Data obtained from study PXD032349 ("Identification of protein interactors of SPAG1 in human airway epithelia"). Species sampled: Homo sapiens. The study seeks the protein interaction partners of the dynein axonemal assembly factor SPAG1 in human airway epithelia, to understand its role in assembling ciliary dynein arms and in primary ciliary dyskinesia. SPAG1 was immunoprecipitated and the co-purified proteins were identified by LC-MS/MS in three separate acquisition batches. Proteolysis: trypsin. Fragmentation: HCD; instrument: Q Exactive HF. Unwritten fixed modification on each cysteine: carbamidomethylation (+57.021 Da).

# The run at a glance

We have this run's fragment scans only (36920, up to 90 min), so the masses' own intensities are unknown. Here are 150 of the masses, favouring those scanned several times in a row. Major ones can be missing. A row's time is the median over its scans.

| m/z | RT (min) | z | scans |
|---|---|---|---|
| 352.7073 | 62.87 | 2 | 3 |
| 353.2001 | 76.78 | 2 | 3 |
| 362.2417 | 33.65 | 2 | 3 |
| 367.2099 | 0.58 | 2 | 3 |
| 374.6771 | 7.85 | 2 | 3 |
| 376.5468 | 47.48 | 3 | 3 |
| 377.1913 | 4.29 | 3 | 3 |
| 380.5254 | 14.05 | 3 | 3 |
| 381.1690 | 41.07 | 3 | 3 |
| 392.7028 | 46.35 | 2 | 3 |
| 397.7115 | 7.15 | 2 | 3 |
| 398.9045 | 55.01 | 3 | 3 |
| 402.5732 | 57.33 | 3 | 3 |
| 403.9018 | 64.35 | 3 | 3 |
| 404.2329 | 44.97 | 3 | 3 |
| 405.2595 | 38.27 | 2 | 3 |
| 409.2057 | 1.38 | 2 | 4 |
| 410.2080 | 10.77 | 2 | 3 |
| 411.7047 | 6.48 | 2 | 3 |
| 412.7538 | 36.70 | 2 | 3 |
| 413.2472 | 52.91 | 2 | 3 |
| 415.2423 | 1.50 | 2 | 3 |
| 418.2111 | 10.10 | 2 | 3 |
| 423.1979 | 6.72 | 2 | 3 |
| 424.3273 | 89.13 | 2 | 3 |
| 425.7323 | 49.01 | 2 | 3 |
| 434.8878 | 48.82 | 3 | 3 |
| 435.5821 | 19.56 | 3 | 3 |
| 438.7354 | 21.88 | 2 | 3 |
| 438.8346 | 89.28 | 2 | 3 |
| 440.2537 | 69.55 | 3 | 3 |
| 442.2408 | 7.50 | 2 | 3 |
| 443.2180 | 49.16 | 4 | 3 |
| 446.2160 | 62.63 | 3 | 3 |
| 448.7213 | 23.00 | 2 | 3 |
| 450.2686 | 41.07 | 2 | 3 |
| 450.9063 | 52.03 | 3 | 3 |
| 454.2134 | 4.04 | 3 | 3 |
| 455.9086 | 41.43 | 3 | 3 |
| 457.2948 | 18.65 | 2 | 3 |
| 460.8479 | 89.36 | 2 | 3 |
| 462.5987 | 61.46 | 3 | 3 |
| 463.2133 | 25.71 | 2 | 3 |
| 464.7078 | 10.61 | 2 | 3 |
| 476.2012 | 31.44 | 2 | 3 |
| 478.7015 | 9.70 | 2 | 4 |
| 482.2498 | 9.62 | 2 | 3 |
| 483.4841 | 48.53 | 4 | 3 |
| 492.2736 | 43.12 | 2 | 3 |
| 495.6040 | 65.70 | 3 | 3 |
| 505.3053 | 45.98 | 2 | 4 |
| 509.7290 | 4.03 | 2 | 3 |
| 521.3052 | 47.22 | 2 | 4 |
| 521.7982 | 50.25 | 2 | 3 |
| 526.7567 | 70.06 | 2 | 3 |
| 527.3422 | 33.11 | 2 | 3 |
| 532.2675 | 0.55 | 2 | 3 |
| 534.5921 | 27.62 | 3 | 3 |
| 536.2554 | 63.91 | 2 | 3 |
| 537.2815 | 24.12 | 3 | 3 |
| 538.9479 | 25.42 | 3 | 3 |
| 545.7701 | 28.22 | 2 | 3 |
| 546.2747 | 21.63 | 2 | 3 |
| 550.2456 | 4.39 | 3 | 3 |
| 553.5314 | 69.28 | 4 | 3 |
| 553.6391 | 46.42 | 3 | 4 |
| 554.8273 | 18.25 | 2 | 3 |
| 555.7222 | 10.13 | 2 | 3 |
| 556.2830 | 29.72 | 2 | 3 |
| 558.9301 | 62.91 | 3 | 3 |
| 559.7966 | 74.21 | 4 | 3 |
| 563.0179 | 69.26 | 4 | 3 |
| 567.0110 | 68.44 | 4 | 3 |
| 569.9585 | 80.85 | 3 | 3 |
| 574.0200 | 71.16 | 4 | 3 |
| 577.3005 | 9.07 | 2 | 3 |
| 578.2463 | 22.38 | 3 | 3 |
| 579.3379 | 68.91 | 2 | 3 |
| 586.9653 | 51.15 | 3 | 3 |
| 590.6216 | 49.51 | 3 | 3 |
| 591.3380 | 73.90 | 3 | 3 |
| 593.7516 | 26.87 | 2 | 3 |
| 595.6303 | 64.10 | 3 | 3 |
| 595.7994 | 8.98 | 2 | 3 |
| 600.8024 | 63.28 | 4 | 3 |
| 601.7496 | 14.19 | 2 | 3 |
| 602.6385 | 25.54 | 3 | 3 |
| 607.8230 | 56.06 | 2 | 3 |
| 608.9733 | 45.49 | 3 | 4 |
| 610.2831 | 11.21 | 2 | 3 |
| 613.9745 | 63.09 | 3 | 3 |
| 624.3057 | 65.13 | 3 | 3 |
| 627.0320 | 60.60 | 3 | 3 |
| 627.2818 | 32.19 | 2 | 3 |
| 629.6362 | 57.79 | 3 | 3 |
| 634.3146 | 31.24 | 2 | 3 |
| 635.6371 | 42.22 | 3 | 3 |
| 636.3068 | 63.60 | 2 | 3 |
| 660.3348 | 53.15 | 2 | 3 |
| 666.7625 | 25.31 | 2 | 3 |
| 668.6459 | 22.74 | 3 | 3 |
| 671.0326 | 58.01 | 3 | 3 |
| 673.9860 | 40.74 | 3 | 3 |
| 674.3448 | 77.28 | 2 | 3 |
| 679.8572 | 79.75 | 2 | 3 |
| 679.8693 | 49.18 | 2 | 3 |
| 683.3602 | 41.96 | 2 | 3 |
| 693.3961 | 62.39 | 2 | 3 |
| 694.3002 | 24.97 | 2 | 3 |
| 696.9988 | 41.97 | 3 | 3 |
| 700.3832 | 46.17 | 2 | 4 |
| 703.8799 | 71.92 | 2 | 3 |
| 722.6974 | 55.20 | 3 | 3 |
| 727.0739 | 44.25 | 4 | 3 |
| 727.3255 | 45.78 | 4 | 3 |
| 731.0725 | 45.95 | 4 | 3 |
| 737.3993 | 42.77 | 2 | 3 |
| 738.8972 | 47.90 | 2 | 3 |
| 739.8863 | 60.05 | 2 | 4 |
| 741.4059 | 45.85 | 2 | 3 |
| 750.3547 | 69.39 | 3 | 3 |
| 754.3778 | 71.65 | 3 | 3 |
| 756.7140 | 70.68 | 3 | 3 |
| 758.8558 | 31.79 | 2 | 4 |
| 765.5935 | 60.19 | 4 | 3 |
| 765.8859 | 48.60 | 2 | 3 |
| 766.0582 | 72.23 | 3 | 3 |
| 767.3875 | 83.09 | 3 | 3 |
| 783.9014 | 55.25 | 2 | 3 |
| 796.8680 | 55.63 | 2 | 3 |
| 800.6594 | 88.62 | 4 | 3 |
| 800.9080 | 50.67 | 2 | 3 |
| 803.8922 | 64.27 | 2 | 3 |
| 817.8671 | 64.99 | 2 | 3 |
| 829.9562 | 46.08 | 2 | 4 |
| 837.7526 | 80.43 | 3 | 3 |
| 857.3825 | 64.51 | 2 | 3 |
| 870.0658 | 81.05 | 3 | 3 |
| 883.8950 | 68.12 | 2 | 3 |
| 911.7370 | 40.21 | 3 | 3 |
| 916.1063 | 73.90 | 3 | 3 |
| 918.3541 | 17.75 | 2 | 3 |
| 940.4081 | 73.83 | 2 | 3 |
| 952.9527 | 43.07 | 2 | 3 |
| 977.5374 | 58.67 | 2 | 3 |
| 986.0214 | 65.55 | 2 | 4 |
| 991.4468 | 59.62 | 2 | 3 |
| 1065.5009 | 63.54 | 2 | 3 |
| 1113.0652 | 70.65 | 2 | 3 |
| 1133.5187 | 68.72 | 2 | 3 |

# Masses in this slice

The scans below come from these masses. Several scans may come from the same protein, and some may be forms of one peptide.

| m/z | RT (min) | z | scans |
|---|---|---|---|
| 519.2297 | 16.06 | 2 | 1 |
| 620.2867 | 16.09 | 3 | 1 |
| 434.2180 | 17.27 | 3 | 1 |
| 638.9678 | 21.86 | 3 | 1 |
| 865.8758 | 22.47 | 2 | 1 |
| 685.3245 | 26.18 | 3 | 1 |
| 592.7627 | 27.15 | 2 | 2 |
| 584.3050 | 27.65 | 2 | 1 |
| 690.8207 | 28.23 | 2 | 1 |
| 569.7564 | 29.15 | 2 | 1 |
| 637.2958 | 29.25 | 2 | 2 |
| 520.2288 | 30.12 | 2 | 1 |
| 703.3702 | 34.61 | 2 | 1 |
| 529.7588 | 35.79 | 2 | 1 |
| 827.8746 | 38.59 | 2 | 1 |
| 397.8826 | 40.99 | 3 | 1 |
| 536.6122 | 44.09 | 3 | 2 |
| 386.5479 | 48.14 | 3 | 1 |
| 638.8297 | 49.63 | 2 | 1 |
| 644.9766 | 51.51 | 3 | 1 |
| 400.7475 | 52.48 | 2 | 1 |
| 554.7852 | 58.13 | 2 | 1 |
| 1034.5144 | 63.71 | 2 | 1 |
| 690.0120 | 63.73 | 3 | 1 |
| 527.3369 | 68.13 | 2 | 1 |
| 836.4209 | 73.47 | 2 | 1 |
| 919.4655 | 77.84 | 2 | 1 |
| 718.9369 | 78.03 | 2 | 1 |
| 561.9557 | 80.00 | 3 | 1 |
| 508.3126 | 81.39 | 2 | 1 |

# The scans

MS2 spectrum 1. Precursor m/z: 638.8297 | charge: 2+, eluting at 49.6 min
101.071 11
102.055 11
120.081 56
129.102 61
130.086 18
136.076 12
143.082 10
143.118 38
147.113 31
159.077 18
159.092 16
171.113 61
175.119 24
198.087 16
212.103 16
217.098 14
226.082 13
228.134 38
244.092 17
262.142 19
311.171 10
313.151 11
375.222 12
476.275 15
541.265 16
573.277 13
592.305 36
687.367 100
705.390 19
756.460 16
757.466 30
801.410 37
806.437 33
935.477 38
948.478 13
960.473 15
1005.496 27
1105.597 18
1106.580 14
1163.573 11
Fragment ions: [(147.11, "y1"), (262.14, "y2"), (375.22, "y3"), (476.28, "y4"), (687.37, "y6"), (801.41, "y7"), (948.48, "y8"), (1005.50, "y9"), (1163.57, "y11"), (171.11, "b2"), (129.10, "y1-H2O"), (130.09, "y1-NH3"), (311.17, "b4-H2O"), (143.12, "a2"), (159.08, "GT internal"), (212.10, "NP internal"), (313.15, "PNT internal"), (541.27, "PNTLD internal"), (120.08, "Imm-F")]
ID: LGTGFNPNTLDK
Assignment confidence: 0.99
From: Dedicator of cytokinesis protein 7 (DOCK7, Q96N67)

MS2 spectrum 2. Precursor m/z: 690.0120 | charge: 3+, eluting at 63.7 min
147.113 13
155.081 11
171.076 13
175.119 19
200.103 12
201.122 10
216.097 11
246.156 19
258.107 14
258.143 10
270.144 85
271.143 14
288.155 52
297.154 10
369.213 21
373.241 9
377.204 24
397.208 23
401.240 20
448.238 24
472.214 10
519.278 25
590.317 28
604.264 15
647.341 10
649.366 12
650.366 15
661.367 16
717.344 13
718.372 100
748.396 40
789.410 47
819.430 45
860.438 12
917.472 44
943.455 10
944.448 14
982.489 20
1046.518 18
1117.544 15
Fragment ions: [(147.11, "y1"), (377.20, "y3"), (448.24, "y4"), (519.28, "y5"), (590.32, "y6"), (718.37, "y8"), (789.41, "y9"), (860.44, "y10"), (917.47, "y11"), (1046.52, "y12"), (1117.54, "y13"), (717.34, "y16²⁺"), (288.16, "b3"), (401.24, "b4"), (258.14, "y2-H2O"), (982.49, "y21-NH3²⁺"), (270.14, "b3-H2O"), (200.10, "QA internal"), (201.12, "SL internal"), (216.10, "SQ internal"), (258.11, "AEG internal")]
ID: SSLIFSTSQAEGAAGAAAATEK
Assignment confidence: 0.99
From: Protein FAM83H (FAM83H, Q6ZRV2)

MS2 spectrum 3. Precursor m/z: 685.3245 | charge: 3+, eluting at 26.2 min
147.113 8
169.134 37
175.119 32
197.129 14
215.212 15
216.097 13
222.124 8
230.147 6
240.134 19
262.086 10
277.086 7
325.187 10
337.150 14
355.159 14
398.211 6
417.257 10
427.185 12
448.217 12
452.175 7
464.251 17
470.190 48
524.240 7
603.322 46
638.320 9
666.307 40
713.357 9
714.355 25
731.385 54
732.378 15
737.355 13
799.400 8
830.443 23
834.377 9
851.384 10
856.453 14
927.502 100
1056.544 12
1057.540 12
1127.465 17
Fragment ions: [(175.12, "y1"), (417.26, "y3"), (603.32, "y5"), (731.39, "y6"), (830.44, "y7"), (927.50, "y8"), (464.25, "y8²⁺"), (1056.54, "y9"), (240.13, "b2"), (355.16, "b3"), (470.19, "b4"), (666.31, "b6"), (737.36, "b7"), (851.38, "b8"), (1127.47, "b10"), (713.36, "y6-H2O"), (714.36, "y6-NH3"), (222.12, "b2-H2O"), (337.15, "b3-H2O"), (452.18, "b4-H2O"), (834.38, "b8-NH3"), (169.13, "PV-CO internal"), (197.13, "PV internal"), (262.09, "NM[+15.9949] internal"), (277.09, "M[+15.9949]E internal"), (325.19, "PVQ internal"), (427.19, "DDPV internal"), (1057.54, "y9 isotope")]
ID: [-17.0265]-QKDDPVANM[+15.9949]EPVQGENKR
Assignment confidence: 0.99
From: Dynein axonemal assembly factor 10 (DNAAF10, Q96MX6)

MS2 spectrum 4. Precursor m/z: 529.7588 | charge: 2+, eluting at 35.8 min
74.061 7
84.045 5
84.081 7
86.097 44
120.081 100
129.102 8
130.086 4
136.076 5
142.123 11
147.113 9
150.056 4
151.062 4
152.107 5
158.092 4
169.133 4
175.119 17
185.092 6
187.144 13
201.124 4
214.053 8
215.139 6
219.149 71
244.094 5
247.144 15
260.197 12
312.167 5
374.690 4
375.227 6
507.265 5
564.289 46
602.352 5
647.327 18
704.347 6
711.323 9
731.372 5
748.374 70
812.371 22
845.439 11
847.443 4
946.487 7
Fragment ions: [(175.12, "y1"), (507.27, "y4"), (564.29, "y5"), (711.32, "y6"), (812.37, "y7"), (247.14, "b2"), (158.09, "y1-NH3"), (647.33, "y6-CH4SO"), (748.37, "y7-CH4SO"), (847.44, "y8-CH4SO"), (219.15, "a2"), (201.12, "VT internal"), (74.06, "Imm-T"), (120.08, "Imm-F")]
ID: FVTM[+15.9949]GNFAR
Assignment confidence: 0.99
From: Dynein axonemal assembly factor 10 (DNAAF10, Q96MX6)

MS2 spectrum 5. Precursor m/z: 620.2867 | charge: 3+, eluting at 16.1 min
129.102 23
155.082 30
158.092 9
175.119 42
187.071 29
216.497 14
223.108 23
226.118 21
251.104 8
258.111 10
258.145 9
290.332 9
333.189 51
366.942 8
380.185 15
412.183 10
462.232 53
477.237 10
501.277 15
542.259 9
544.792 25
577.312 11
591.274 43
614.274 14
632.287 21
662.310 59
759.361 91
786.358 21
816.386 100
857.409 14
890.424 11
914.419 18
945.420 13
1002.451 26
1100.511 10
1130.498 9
Fragment ions: [(175.12, "y1"), (333.19, "y3"), (462.23, "y4"), (591.27, "y5"), (662.31, "y6"), (759.36, "y7"), (380.19, "y7²⁺"), (816.39, "y8"), (945.42, "y9"), (1002.45, "y10"), (1130.50, "y12"), (614.27, "y13²⁺"), (258.15, "b2"), (632.29, "b6"), (786.36, "b8"), (857.41, "b9"), (914.42, "b10"), (158.09, "y1-NH3"), (223.11, "y4-NH3²⁺"), (155.08, "PG internal"), (187.07, "GE internal"), (226.12, "PGA internal"), (258.11, "AGE internal"), (412.18, "PGAGE internal")]
ID: KEEASSPGAGEGPAEEGTR
Assignment confidence: 0.99
From: Protein FAM83H (FAM83H, Q6ZRV2)

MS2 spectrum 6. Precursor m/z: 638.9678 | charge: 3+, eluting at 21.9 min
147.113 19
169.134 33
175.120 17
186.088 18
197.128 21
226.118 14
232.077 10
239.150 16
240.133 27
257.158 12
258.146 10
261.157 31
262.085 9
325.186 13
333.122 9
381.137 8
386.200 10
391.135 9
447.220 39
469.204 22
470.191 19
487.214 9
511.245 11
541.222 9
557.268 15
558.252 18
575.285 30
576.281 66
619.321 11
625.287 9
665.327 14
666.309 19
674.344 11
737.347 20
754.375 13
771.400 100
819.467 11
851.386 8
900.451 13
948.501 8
Fragment ions: [(147.11, "y1"), (261.16, "y2"), (447.22, "y4"), (575.29, "y5"), (674.34, "y6"), (771.40, "y7"), (386.20, "y7²⁺"), (900.45, "y8"), (666.31, "y12²⁺"), (257.16, "b2"), (487.21, "b4"), (754.38, "b7"), (557.27, "y5-H2O"), (558.25, "y5-NH3"), (239.15, "b2-H2O"), (240.13, "b2-NH3"), (469.20, "b4-H2O"), (470.19, "b4-NH3"), (665.33, "b6-H2O"), (737.35, "b7-NH3"), (851.39, "b8-NH3"), (169.13, "PV-CO internal"), (186.09, "AN internal"), (197.13, "PV internal"), (262.09, "NM[+15.9949] internal"), (325.19, "PVQ internal"), (333.12, "ANM[+15.9949] internal")]
ID: QKDDPVANM[+15.9949]EPVQGENK
Assignment confidence: 0.99
From: Dynein axonemal assembly factor 10 (DNAAF10, Q96MX6)

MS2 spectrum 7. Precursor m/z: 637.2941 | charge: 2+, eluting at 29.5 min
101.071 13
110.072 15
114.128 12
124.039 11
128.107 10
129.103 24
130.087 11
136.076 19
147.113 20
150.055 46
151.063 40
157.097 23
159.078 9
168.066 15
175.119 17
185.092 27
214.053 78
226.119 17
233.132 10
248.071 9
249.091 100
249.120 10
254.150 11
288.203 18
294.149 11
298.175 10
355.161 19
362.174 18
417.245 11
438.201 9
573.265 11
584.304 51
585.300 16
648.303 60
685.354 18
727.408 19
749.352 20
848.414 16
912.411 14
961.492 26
Fragment ions: [(147.11, "y1"), (294.15, "y2"), (648.30, "y5"), (749.35, "y6"), (912.41, "y7"), (249.09, "b2"), (362.17, "b3"), (129.10, "y1-H2O"), (130.09, "y1-NH3"), (584.30, "y5-CH4SO"), (685.35, "y6-CH4SO"), (848.41, "y7-CH4SO"), (185.09, "b2-CH4SO"), (298.18, "b3-CH4SO"), (355.16, "PQE internal"), (101.07, "Imm-Q"), (136.08, "Imm-Y")]
ID: TM[+15.9949]LYTPQEM[+15.9949]K
Assignment confidence: 0.99
From: RuvB-like 1 (RUVBL1, Q9Y265)

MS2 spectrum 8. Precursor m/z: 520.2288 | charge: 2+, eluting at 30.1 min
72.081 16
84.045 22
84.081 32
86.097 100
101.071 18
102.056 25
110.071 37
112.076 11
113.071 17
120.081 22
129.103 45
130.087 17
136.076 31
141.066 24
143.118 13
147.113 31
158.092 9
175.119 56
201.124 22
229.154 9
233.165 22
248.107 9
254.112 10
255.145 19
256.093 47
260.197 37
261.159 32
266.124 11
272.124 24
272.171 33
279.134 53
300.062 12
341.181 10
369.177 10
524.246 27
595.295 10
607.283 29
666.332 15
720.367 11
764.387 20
Fragment ions: [(175.12, "y1"), (524.25, "y4"), (84.05, "b1"), (141.07, "b2"), (256.09, "b3"), (369.18, "b4"), (158.09, "y1-NH3"), (254.11, "y4-NH3²⁺"), (607.28, "y5-CH4SO"), (720.37, "y6-CH4SO"), (113.07, "a2"), (341.18, "a4"), (86.10, "Imm-L/I"), (136.08, "Imm-Y")]
ID: [+26.0157]-GGDLM[+15.9949]AYDR
Assignment confidence: 0.90
From: Heterogeneous nuclear ribonucleoprotein K (HNRNPK, P61978)

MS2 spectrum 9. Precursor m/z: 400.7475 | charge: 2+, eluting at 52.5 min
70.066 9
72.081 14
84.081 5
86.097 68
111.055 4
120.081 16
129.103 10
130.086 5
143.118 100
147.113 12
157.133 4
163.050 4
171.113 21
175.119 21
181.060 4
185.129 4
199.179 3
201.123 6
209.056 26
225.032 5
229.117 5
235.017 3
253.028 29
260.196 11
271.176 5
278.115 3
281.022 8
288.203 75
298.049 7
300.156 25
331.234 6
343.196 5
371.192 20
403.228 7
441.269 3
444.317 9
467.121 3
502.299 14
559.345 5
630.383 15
Fragment ions: [(147.11, "y1"), (260.20, "y2"), (331.23, "y3"), (444.32, "y4"), (559.35, "y5"), (630.38, "y6"), (171.11, "b2"), (129.10, "y1-H2O"), (130.09, "y1-NH3"), (143.12, "a2"), (157.13, "LA-CO internal"), (185.13, "LA internal"), (201.12, "DL-CO internal"), (229.12, "DL internal"), (300.16, "LAD internal"), (371.19, "ADLA internal"), (84.08, "Imm-K-NH3"), (86.10, "Imm-L/I")]
ID: GLADLAIK
Assignment confidence: 0.99
From: Polyunsaturated fatty acid lipoxygenase ALOX15 (ALOX15, P16050)

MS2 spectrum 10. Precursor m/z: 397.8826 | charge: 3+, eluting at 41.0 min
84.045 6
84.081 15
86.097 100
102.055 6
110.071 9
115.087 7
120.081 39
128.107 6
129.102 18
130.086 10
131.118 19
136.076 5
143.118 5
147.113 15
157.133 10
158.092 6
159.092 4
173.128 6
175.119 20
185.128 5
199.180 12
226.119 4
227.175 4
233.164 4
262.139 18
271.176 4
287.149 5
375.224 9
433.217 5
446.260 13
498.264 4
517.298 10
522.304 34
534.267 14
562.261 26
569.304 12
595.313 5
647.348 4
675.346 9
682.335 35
Fragment ions: [(147.11, "y1"), (262.14, "y2"), (375.22, "y3"), (446.26, "y4"), (517.30, "y5"), (433.22, "b3"), (562.26, "b4"), (675.35, "b5"), (129.10, "y1-H2O"), (130.09, "y1-NH3"), (287.15, "b2-NH3"), (534.27, "a4"), (647.35, "a5"), (157.13, "LA-CO internal"), (185.13, "LA internal"), (84.05, "Imm-E-H2O"), (84.08, "Imm-K-NH3"), (86.10, "Imm-L/I"), (102.06, "Imm-E"), (120.08, "Imm-F")]
ID: FREELAALDK
Assignment confidence: 0.99
From: Polyunsaturated fatty acid lipoxygenase ALOX15 (ALOX15, P16050)

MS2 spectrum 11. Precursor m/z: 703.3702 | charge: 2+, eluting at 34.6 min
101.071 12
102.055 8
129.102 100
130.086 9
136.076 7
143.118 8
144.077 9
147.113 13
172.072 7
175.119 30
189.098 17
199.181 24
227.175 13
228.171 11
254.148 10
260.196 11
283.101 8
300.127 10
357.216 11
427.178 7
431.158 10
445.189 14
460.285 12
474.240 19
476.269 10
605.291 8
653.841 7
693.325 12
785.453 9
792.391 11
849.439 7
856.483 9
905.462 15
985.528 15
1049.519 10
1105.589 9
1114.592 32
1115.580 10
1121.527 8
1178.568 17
Fragment ions: [(175.12, "y1"), (460.29, "y4"), (849.44, "y7"), (1049.52, "y9"), (1178.57, "y10"), (653.84, "y11²⁺"), (228.17, "b2"), (357.22, "b3"), (785.45, "y7-CH4SO"), (856.48, "y8-CH4SO"), (985.53, "y9-CH4SO"), (102.06, "Imm-E")]
ID: VKEEAM[+15.9949]EILTAR
Assignment confidence: 0.99
From: SPATS2-like protein (SPATS2L, Q9NUQ6)

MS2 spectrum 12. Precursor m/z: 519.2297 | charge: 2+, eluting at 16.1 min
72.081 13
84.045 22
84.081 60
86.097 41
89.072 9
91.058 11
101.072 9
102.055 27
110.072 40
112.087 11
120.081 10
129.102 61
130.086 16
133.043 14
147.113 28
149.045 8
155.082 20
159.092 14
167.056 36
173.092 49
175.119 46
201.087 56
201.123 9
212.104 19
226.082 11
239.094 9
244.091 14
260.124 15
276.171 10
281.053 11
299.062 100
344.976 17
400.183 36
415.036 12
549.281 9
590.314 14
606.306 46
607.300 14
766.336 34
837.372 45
Fragment ions: [(175.12, "y1"), (549.28, "y4"), (606.31, "y5"), (766.34, "y6"), (837.37, "y7"), (201.09, "b2"), (173.09, "a2"), (84.05, "Imm-E-H2O"), (86.10, "Imm-L/I"), (102.06, "Imm-E"), (112.09, "Imm-R-NH3"), (133.04, "Imm-C(cam)")]
ID: AEACGTLCR
Assignment confidence: 0.99
From: Ral GTPase-activating protein subunit beta (RALGAPB, Q86X10)

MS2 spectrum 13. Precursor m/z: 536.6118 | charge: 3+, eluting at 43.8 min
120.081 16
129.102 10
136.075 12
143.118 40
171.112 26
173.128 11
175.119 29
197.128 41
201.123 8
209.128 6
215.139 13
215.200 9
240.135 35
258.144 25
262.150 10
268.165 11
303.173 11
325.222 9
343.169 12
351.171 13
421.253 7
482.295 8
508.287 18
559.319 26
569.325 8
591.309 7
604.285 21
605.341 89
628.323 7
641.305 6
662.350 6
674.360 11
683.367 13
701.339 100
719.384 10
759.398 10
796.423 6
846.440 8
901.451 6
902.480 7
Fragment ions: -
ID: no peptide assigned

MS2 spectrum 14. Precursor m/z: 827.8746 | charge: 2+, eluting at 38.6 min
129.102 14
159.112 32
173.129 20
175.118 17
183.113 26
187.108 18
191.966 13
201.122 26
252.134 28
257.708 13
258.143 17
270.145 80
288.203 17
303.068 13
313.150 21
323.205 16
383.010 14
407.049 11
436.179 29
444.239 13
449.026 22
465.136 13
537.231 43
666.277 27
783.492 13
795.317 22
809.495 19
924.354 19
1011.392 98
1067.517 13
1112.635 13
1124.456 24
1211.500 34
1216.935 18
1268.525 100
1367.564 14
Fragment ions: [(436.18, "y3"), (537.23, "y4"), (666.28, "y5"), (795.32, "y6"), (924.35, "y7"), (1011.39, "y8"), (1124.46, "y9"), (1211.50, "y10"), (1268.53, "y11"), (1367.56, "y12"), (201.12, "b2"), (444.24, "b5"), (129.10, "y1-H2O"), (258.14, "y2-H2O"), (183.11, "b2-H2O"), (270.15, "b3-H2O"), (173.13, "a2"), (159.11, "SV-CO internal"), (187.11, "SV internal")]
ID: LSSVGSISEEETCEK
Assignment confidence: 0.99
From: Protein Wnt-4 (WNT4, P56705)

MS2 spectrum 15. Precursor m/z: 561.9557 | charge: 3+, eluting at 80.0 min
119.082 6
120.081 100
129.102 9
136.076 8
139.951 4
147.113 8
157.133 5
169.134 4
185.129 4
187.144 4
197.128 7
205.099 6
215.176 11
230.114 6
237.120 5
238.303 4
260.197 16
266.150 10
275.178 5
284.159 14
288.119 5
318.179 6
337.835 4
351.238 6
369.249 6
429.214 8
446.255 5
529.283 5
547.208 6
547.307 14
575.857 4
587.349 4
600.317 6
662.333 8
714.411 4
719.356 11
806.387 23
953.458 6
Fragment ions: [(147.11, "y1"), (260.20, "y2"), (446.26, "y4"), (547.31, "y5"), (662.33, "y6"), (719.36, "y7"), (806.39, "y8"), (953.46, "y9"), (230.11, "b2"), (129.10, "y1-H2O"), (600.32, "b6-H2O"), (157.13, "LA-CO internal"), (185.13, "LA internal"), (205.10, "GF internal"), (288.12, "TGE internal"), (318.18, "GFL internal"), (120.08, "Imm-F")]
ID: TQGFLALFSGDTGEIK
Assignment confidence: 0.99
From: RuvB-like 2 (RUVBL2, Q9Y230)

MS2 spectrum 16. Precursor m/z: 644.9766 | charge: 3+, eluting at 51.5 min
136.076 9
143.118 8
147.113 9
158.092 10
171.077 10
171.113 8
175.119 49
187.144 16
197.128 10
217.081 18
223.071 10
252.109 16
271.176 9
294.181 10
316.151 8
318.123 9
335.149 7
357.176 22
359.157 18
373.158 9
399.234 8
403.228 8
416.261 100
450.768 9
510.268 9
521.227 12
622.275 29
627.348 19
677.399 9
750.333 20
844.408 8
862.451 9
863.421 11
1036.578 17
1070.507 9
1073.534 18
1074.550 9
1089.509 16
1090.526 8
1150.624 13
Fragment ions: [(175.12, "y1"), (335.15, "y2"), (521.23, "y3"), (622.28, "y4"), (750.33, "y5"), (863.42, "y6"), (1089.51, "y8"), (217.08, "b2"), (316.15, "b3"), (844.41, "b8"), (1070.51, "b10"), (158.09, "y1-NH3"), (318.12, "y2-NH3"), (359.16, "KDD internal")]
ID: TDVAVKDDPELQTWCR
Assignment confidence: 0.99
From: Polyunsaturated fatty acid lipoxygenase ALOX15 (ALOX15, P16050)

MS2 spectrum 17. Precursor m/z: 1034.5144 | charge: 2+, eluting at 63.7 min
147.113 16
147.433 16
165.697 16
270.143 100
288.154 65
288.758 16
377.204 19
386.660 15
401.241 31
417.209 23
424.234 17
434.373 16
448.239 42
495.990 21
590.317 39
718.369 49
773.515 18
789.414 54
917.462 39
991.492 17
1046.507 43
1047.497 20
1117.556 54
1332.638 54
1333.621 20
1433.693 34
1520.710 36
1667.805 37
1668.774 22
The same neutral mass as scan 2, in a different charge state and at about the same time. Recurring here: scan 2's y3, y4, y6, y8, y9, y11, y12 and y13.
Fragment ions: [(147.11, "y1"), (377.20, "y3"), (448.24, "y4"), (590.32, "y6"), (718.37, "y8"), (789.41, "y9"), (917.46, "y11"), (1046.51, "y12"), (1117.56, "y13"), (1332.64, "y15"), (1433.69, "y16"), (1520.71, "y17"), (1667.81, "y18"), (288.15, "b3"), (401.24, "b4"), (270.14, "b3-H2O"), (1333.62, "b14-NH3")]
ID: SSLIFSTSQAEGAAGAAAATEK
Assignment confidence: 0.99
From: Protein FAM83H (FAM83H, Q6ZRV2)

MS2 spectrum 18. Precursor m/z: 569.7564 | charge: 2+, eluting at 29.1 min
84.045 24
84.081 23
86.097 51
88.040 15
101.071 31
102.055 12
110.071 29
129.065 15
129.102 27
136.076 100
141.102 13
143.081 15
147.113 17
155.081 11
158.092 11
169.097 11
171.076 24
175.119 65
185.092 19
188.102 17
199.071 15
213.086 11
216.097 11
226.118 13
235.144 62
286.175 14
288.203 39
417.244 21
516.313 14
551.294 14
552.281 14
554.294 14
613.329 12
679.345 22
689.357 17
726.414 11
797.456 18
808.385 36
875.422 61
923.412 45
Fragment ions: [(175.12, "y1"), (288.20, "y2"), (417.24, "y3"), (516.31, "y4"), (679.35, "y5"), (808.39, "y6"), (923.41, "y7"), (216.10, "b2"), (158.09, "y1-NH3"), (199.07, "b2-NH3"), (188.10, "a2"), (84.05, "Imm-E-H2O"), (86.10, "Imm-L/I"), (88.04, "Imm-D"), (102.06, "Imm-E")]
ID: NTDEM[+31.9898]VELR
Assignment confidence: 0.90
From: Heterogeneous nuclear ribonucleoprotein K (HNRNPK, P61978)

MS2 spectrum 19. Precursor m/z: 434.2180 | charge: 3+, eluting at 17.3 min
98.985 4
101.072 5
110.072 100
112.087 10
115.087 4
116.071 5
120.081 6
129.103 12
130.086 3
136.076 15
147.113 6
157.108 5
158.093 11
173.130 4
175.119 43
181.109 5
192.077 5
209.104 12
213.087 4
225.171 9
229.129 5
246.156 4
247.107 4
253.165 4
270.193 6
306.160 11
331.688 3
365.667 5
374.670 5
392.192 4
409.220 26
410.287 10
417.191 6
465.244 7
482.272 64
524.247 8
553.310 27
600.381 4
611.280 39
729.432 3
Fragment ions: [(175.12, "y1"), (246.16, "y2"), (409.22, "y3"), (524.25, "y4"), (611.28, "y5"), (374.67, "y6²⁺"), (270.19, "b2"), (482.27, "b4"), (553.31, "b5"), (157.11, "y1-H2O"), (158.09, "y1-NH3"), (229.13, "y2-NH3"), (392.19, "y3-NH3"), (365.67, "y6-H2O²⁺"), (253.17, "b2-NH3"), (465.24, "b4-NH3"), (181.11, "AH-CO internal"), (209.10, "AH internal"), (213.09, "PD internal"), (110.07, "Imm-H"), (112.09, "Imm-R-NH3"), (136.08, "Imm-Y")]
ID: RLPDAHSDYAR
Assignment confidence: 0.99
From: RNA-binding protein 14 (RBM14, Q96PK6)

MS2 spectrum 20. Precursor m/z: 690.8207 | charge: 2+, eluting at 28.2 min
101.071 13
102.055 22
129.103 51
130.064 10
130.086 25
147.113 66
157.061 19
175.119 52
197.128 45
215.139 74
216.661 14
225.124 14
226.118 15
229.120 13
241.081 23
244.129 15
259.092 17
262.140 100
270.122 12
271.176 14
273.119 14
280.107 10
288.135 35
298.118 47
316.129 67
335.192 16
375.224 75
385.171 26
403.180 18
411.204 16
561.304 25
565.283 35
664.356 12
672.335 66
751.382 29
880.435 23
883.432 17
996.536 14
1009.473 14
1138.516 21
Fragment ions: [(147.11, "y1"), (335.19, "y3"), (565.28, "y5"), (664.36, "y6"), (751.38, "y7"), (880.44, "y8"), (1009.47, "y9"), (1138.52, "y10"), (129.10, "y1-H2O"), (130.09, "y1-NH3"), (225.12, "b2-H2O"), (102.06, "a1"), (215.14, "a2")]
ID: EIEEESVTESTK
Assignment confidence: 0.99
From: Dynein axonemal intermediate chain 3 (DNAI3, Q8IWG1)

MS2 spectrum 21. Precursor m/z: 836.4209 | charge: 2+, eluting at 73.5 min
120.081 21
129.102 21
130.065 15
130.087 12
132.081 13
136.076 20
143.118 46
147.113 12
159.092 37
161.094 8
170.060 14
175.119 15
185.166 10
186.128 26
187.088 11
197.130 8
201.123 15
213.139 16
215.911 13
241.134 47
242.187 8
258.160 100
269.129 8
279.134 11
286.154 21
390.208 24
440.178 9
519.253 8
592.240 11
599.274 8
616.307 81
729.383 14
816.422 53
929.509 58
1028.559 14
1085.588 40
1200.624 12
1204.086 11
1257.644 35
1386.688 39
Fragment ions: [(175.12, "y1"), (390.21, "y4"), (519.25, "y5"), (616.31, "y6"), (729.38, "y7"), (816.42, "y8"), (929.51, "y9"), (1085.59, "y11"), (1200.62, "y12"), (1257.64, "y13"), (1386.69, "y14"), (286.15, "b2"), (599.27, "y6-NH3"), (258.16, "a2"), (201.12, "LS internal"), (159.09, "Imm-W")]
ID: WVEGN[+0.9840]GVLSLPEGTGR
Assignment confidence: 0.99
From: Polyunsaturated fatty acid lipoxygenase ALOX15 (ALOX15, P16050)

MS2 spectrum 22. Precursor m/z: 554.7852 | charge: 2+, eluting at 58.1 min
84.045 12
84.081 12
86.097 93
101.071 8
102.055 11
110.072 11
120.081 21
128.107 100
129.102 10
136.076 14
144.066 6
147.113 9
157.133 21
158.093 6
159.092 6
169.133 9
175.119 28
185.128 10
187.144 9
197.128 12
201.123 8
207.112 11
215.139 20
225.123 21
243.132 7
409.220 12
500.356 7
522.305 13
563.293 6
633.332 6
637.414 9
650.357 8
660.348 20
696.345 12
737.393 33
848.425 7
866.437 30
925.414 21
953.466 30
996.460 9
Fragment ions: [(175.12, "y1"), (409.22, "y3"), (522.31, "y4"), (650.36, "y5"), (737.39, "y6"), (866.44, "y7"), (953.47, "y8"), (243.13, "b2"), (158.09, "y1-NH3"), (633.33, "y5-NH3"), (848.43, "y7-H2O"), (225.12, "b2-H2O"), (128.11, "a1"), (215.14, "a2"), (201.12, "LS internal"), (84.05, "Imm-E-H2O"), (86.10, "Imm-L/I"), (101.07, "Imm-Q"), (102.06, "Imm-E"), (120.08, "Imm-F")]
ID: [+42.0106]-LSESQLSFR
Assignment confidence: 0.85
Other possibilities: none of these (0.15)
From: RNA-binding protein 14 (RBM14, Q96PK6)

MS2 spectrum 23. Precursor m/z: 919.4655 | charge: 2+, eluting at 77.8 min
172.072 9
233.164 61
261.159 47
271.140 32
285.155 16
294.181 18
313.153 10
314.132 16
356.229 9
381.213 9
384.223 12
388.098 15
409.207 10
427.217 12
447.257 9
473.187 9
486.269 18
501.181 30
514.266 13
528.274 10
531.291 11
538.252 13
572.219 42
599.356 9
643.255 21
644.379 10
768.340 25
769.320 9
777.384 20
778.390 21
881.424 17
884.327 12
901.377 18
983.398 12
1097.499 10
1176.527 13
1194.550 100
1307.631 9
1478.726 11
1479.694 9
Fragment ions: [(294.18, "y2"), (409.21, "y3"), (538.25, "y4"), (768.34, "y6"), (881.42, "y7"), (1097.50, "y9"), (1194.55, "y10"), (1307.63, "y11"), (261.16, "b2"), (531.29, "b5"), (644.38, "b6"), (1176.53, "y10-H2O"), (514.27, "b5-NH3"), (233.16, "a2"), (172.07, "GN internal"), (271.14, "VGN internal"), (285.16, "GNL internal"), (314.13, "PTD internal"), (384.22, "VGNL internal"), (427.22, "LPTD internal")]
ID: LFVGNLPTDITEEDFK
Assignment confidence: 0.99
From: Paraspeckle component 1 (PSPC1, Q8WXF1)

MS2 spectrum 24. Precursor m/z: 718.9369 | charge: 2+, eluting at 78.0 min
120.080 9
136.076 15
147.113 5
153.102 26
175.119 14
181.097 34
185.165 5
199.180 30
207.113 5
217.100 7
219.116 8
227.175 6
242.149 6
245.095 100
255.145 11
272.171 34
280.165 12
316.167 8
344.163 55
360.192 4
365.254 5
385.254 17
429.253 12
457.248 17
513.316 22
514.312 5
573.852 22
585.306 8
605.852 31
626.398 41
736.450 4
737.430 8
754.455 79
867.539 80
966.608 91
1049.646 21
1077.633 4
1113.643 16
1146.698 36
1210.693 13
Fragment ions: [(175.12, "y1"), (272.17, "y2"), (385.25, "y3"), (513.32, "y4"), (626.40, "y5"), (754.46, "y6"), (867.54, "y7"), (966.61, "y8"), (1113.64, "y9"), (1210.69, "y10"), (605.85, "y10²⁺"), (227.18, "b2"), (255.15, "y2-NH3"), (737.43, "y6-NH3"), (1049.65, "y9-CH4SO"), (1146.70, "y10-CH4SO"), (573.85, "y10-CH4SO²⁺"), (199.18, "a2"), (217.10, "PM[+15.9949]-CO internal"), (242.15, "IQ internal"), (245.10, "PM[+15.9949] internal"), (344.16, "PM[+15.9949]V internal"), (360.19, "M[+15.9949]VI internal"), (457.25, "LPM[+15.9949]V internal"), (585.31, "PM[+15.9949]VIQ internal")]
ID: LLPM[+15.9949]VIQLQLPR
Assignment confidence: 0.99
From: Polyunsaturated fatty acid lipoxygenase ALOX15 (ALOX15, P16050)

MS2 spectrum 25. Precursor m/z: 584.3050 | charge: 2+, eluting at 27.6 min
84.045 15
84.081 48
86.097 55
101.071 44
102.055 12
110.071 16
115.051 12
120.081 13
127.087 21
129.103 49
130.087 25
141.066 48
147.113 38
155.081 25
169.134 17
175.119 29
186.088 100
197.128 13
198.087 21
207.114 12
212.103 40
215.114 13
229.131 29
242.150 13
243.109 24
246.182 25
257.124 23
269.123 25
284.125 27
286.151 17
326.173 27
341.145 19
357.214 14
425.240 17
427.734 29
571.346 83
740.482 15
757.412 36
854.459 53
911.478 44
Fragment ions: [(147.11, "y1"), (246.18, "y2"), (571.35, "y5"), (757.41, "y7"), (854.46, "y8"), (427.73, "y8²⁺"), (911.48, "y9"), (115.05, "b2"), (186.09, "b3"), (257.12, "b4"), (129.10, "y1-H2O"), (130.09, "y1-NH3"), (357.21, "y3-H2O"), (229.13, "a4"), (127.09, "GP-CO internal"), (155.08, "GP internal"), (169.13, "PV-CO internal"), (197.13, "PV internal"), (212.10, "GPG internal"), (284.13, "PGE internal"), (326.17, "EPV internal"), (341.15, "GPGE internal"), (425.24, "PVEV internal"), (84.05, "Imm-E-H2O"), (84.08, "Imm-K-NH3"), (102.06, "Imm-E")]
ID: GGAAGPGEPVEVK
Assignment confidence: 0.99
From: Uncharacterized protein C6orf132 (C6orf132, Q5T0Z8)

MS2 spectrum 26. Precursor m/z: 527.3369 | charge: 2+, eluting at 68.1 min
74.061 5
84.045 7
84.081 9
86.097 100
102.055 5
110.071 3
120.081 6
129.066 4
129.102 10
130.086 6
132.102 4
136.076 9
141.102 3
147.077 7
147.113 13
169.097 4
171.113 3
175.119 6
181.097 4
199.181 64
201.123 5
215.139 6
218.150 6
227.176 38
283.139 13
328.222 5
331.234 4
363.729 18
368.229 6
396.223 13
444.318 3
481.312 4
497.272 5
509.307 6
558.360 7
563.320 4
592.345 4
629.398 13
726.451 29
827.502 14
Fragment ions: [(147.11, "y1"), (218.15, "y2"), (331.23, "y3"), (444.32, "y4"), (558.36, "y5"), (629.40, "y6"), (726.45, "y7"), (363.73, "y7²⁺"), (827.50, "y8"), (227.18, "b2"), (328.22, "b3"), (129.10, "y1-H2O"), (130.09, "y1-NH3"), (201.12, "y2-NH3"), (592.35, "b6-H2O"), (199.18, "a2"), (141.10, "PA-CO internal"), (169.10, "PA internal"), (215.14, "LT internal"), (283.14, "PAN internal"), (396.22, "PANL internal"), (509.31, "PANLL internal"), (74.06, "Imm-T"), (84.08, "Imm-K-NH3"), (86.10, "Imm-L/I")]
ID: LLTPANLLAK
Assignment confidence: 0.99
From: RuvB-like 1 (RUVBL1, Q9Y265)

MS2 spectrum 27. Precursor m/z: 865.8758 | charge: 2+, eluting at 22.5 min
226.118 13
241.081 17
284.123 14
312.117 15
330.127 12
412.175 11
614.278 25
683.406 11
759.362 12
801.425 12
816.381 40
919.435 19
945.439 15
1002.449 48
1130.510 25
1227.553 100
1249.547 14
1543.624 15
Against scan 5, this peptide measures about 128.10 Da lighter. Recurring here: that scan's y7, y8, y9, y10, y12 and y13²⁺.
Fragment ions: [(759.36, "y7"), (816.38, "y8"), (945.44, "y9"), (1002.45, "y10"), (1130.51, "y12"), (1227.55, "y13"), (614.28, "y13²⁺"), (330.13, "b3"), (241.08, "b2-H2O"), (312.12, "b3-H2O"), (226.12, "PGA internal"), (284.12, "EGP internal")]
ID: EEASSPGAGEGPAEEGTR
Assignment confidence: 0.90
From: Protein FAM83H (FAM83H, Q6ZRV2)

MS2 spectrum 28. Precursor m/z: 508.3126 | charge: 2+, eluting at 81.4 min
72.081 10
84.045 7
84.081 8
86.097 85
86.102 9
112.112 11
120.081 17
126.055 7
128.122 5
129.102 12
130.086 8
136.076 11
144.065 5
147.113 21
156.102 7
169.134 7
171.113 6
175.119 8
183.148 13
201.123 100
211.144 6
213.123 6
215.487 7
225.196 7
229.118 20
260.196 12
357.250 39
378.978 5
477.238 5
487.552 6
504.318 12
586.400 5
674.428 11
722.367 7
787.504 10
Fragment ions: [(147.11, "y1"), (260.20, "y2"), (357.25, "y3"), (504.32, "y4"), (674.43, "y6"), (787.50, "y7"), (229.12, "b2"), (129.10, "y1-H2O"), (130.09, "y1-NH3"), (201.12, "a2"), (171.11, "LG internal"), (183.15, "PI-CO internal"), (211.14, "PI internal"), (84.08, "Imm-K-NH3"), (86.10, "Imm-L/I"), (120.08, "Imm-F")]
ID: DILGIFPIK
Assignment confidence: 0.99
From: Very-long-chain (3R)-3-hydroxyacyl-CoA dehydratase 4 (HACD4, Q5VWC8)

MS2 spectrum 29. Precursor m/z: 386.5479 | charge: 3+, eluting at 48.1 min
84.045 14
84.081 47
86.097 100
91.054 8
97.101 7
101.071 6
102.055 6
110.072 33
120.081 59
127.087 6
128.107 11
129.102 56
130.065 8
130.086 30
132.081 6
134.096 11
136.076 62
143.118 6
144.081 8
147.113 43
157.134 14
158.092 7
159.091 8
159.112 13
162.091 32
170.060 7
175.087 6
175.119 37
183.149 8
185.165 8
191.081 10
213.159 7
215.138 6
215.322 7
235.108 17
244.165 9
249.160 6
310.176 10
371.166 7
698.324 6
Fragment ions: [(147.11, "y1"), (698.32, "b7"), (129.10, "y1-H2O"), (130.09, "y1-NH3"), (162.09, "a1"), (215.14, "LT internal"), (84.08, "Imm-K-NH3"), (86.10, "Imm-L/I"), (110.07, "Imm-H"), (120.08, "Imm-F")]
ID: [+42.0106]-FATHGAALTVK
Assignment confidence: 0.25
Other possibilities: none of these (0.75)
From: Paraspeckle component 1 (PSPC1, Q8WXF1), if the peptide is right

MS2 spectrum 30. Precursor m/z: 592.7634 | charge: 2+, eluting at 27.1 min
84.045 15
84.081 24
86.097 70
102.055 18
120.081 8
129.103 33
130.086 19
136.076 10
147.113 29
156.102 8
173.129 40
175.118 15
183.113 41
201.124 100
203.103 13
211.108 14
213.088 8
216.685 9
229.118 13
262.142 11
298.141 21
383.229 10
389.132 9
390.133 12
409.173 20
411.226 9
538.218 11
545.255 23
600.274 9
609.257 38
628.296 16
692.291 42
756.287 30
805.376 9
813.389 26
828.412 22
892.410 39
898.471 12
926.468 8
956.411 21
Fragment ions: [(147.11, "y1"), (262.14, "y2"), (409.17, "y3"), (538.22, "y4"), (609.26, "y5"), (756.29, "y6"), (956.41, "y8"), (229.12, "b2"), (129.10, "y1-H2O"), (130.09, "y1-NH3"), (545.26, "y5-CH4SO"), (692.29, "y6-CH4SO"), (805.38, "y7-CH4SO"), (892.41, "y8-CH4SO"), (211.11, "b2-H2O"), (298.14, "b3-H2O"), (411.23, "b4-H2O"), (102.06, "a1"), (201.12, "a2"), (84.05, "Imm-E-H2O"), (84.08, "Imm-K-NH3"), (86.10, "Imm-L/I")]
ID: EVSLM[+15.9949]AEM[+15.9949]DK
Assignment confidence: 0.99
From: SPATS2-like protein (SPATS2L, Q9NUQ6)

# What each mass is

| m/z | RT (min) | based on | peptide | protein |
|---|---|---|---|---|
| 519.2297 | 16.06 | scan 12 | AEACGTLCR | RALGAPB |
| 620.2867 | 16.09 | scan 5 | KEEASSPGAGEGPAEEGTR | FAM83H |
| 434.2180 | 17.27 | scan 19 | RLPDAHSDYAR | RBM14 |
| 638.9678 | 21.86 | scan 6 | QKDDPVANM[+15.9949]EPVQGENK | DNAAF10 |
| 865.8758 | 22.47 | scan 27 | EEASSPGAGEGPAEEGTR | FAM83H |
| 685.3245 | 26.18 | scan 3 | [-17.0265]-QKDDPVANM[+15.9949]EPVQGENKR | DNAAF10 |
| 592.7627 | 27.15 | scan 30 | EVSLM[+15.9949]AEM[+15.9949]DK | SPATS2L |
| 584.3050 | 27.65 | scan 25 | GGAAGPGEPVEVK | C6orf132 |
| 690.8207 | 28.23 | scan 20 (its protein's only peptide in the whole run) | EIEEESVTESTK | DNAI3 (rests on one peptide) |
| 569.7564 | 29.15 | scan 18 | NTDEM[+31.9898]VELR | HNRNPK |
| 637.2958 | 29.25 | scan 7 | TM[+15.9949]LYTPQEM[+15.9949]K | RUVBL1 |
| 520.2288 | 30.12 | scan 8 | [+26.0157]-GGDLM[+15.9949]AYDR | HNRNPK |
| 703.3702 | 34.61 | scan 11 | VKEEAM[+15.9949]EILTAR | SPATS2L |
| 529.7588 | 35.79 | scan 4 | FVTM[+15.9949]GNFAR | DNAAF10 |
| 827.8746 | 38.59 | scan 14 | LSSVGSISEEETCEK | WNT4 |
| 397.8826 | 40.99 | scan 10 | FREELAALDK | ALOX15 |
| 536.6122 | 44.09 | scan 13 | unknown | - |
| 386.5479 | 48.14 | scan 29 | [+42.0106]-FATHGAALTVK (only a guess) | PSPC1, if the peptide is right |
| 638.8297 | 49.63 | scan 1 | LGTGFNPNTLDK | DOCK7 |
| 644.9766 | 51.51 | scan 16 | TDVAVKDDPELQTWCR | ALOX15 |
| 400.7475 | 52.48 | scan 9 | GLADLAIK | ALOX15 |
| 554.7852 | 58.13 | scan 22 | [+42.0106]-LSESQLSFR | RBM14 |
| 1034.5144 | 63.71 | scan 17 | SSLIFSTSQAEGAAGAAAATEK | FAM83H |
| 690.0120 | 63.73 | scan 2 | SSLIFSTSQAEGAAGAAAATEK | FAM83H |
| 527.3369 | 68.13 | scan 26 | LLTPANLLAK | RUVBL1 |
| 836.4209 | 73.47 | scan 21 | WVEGN[+0.9840]GVLSLPEGTGR | ALOX15 |
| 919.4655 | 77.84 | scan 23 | LFVGNLPTDITEEDFK | PSPC1 |
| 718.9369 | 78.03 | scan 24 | LLPM[+15.9949]VIQLQLPR | ALOX15 |
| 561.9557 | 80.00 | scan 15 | TQGFLALFSGDTGEIK | RUVBL2 |
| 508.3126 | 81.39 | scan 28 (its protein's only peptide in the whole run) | DILGIFPIK | HACD4 (rests on one peptide) |

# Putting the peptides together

- Scans 2, 5, 17 and 27: 3 peptides of Protein FAM83H (FAM83H, Q6ZRV2). These scans cover residues 684-705 and 1142-1160 of its 1179 residues.
- Scans 3, 4 and 6: 3 peptides of Dynein axonemal assembly factor 10 (DNAAF10, Q96MX6). These scans cover residues 33-41 and 148-165 of its 357 residues.
- Scans 7 and 26: 2 peptides of RuvB-like 1 (RUVBL1, Q9Y265). These scans cover residues 363-372 and 409-418 of its 456 residues.
- Scans 8 and 18: 2 peptides of Heterogeneous nuclear ribonucleoprotein K (HNRNPK, P61978). These scans cover residues 38-46 and 317-325 of its 463 residues.
- Scans 9, 10, 16, 21 and 24: 5 peptides of Polyunsaturated fatty acid lipoxygenase ALOX15 (ALOX15, P16050). These scans cover residues 99-114, 181-188, 311-322, 485-500 and 626-635 of its 662 residues.
- Scans 11 and 30: 2 peptides of SPATS2-like protein (SPATS2L, Q9NUQ6). These scans cover residues 268-289 of its 558 residues.
- Scans 19 and 22: 2 peptides of RNA-binding protein 14 (RBM14, Q96PK6). These scans cover residues 617-625 and 637-647 of its 669 residues.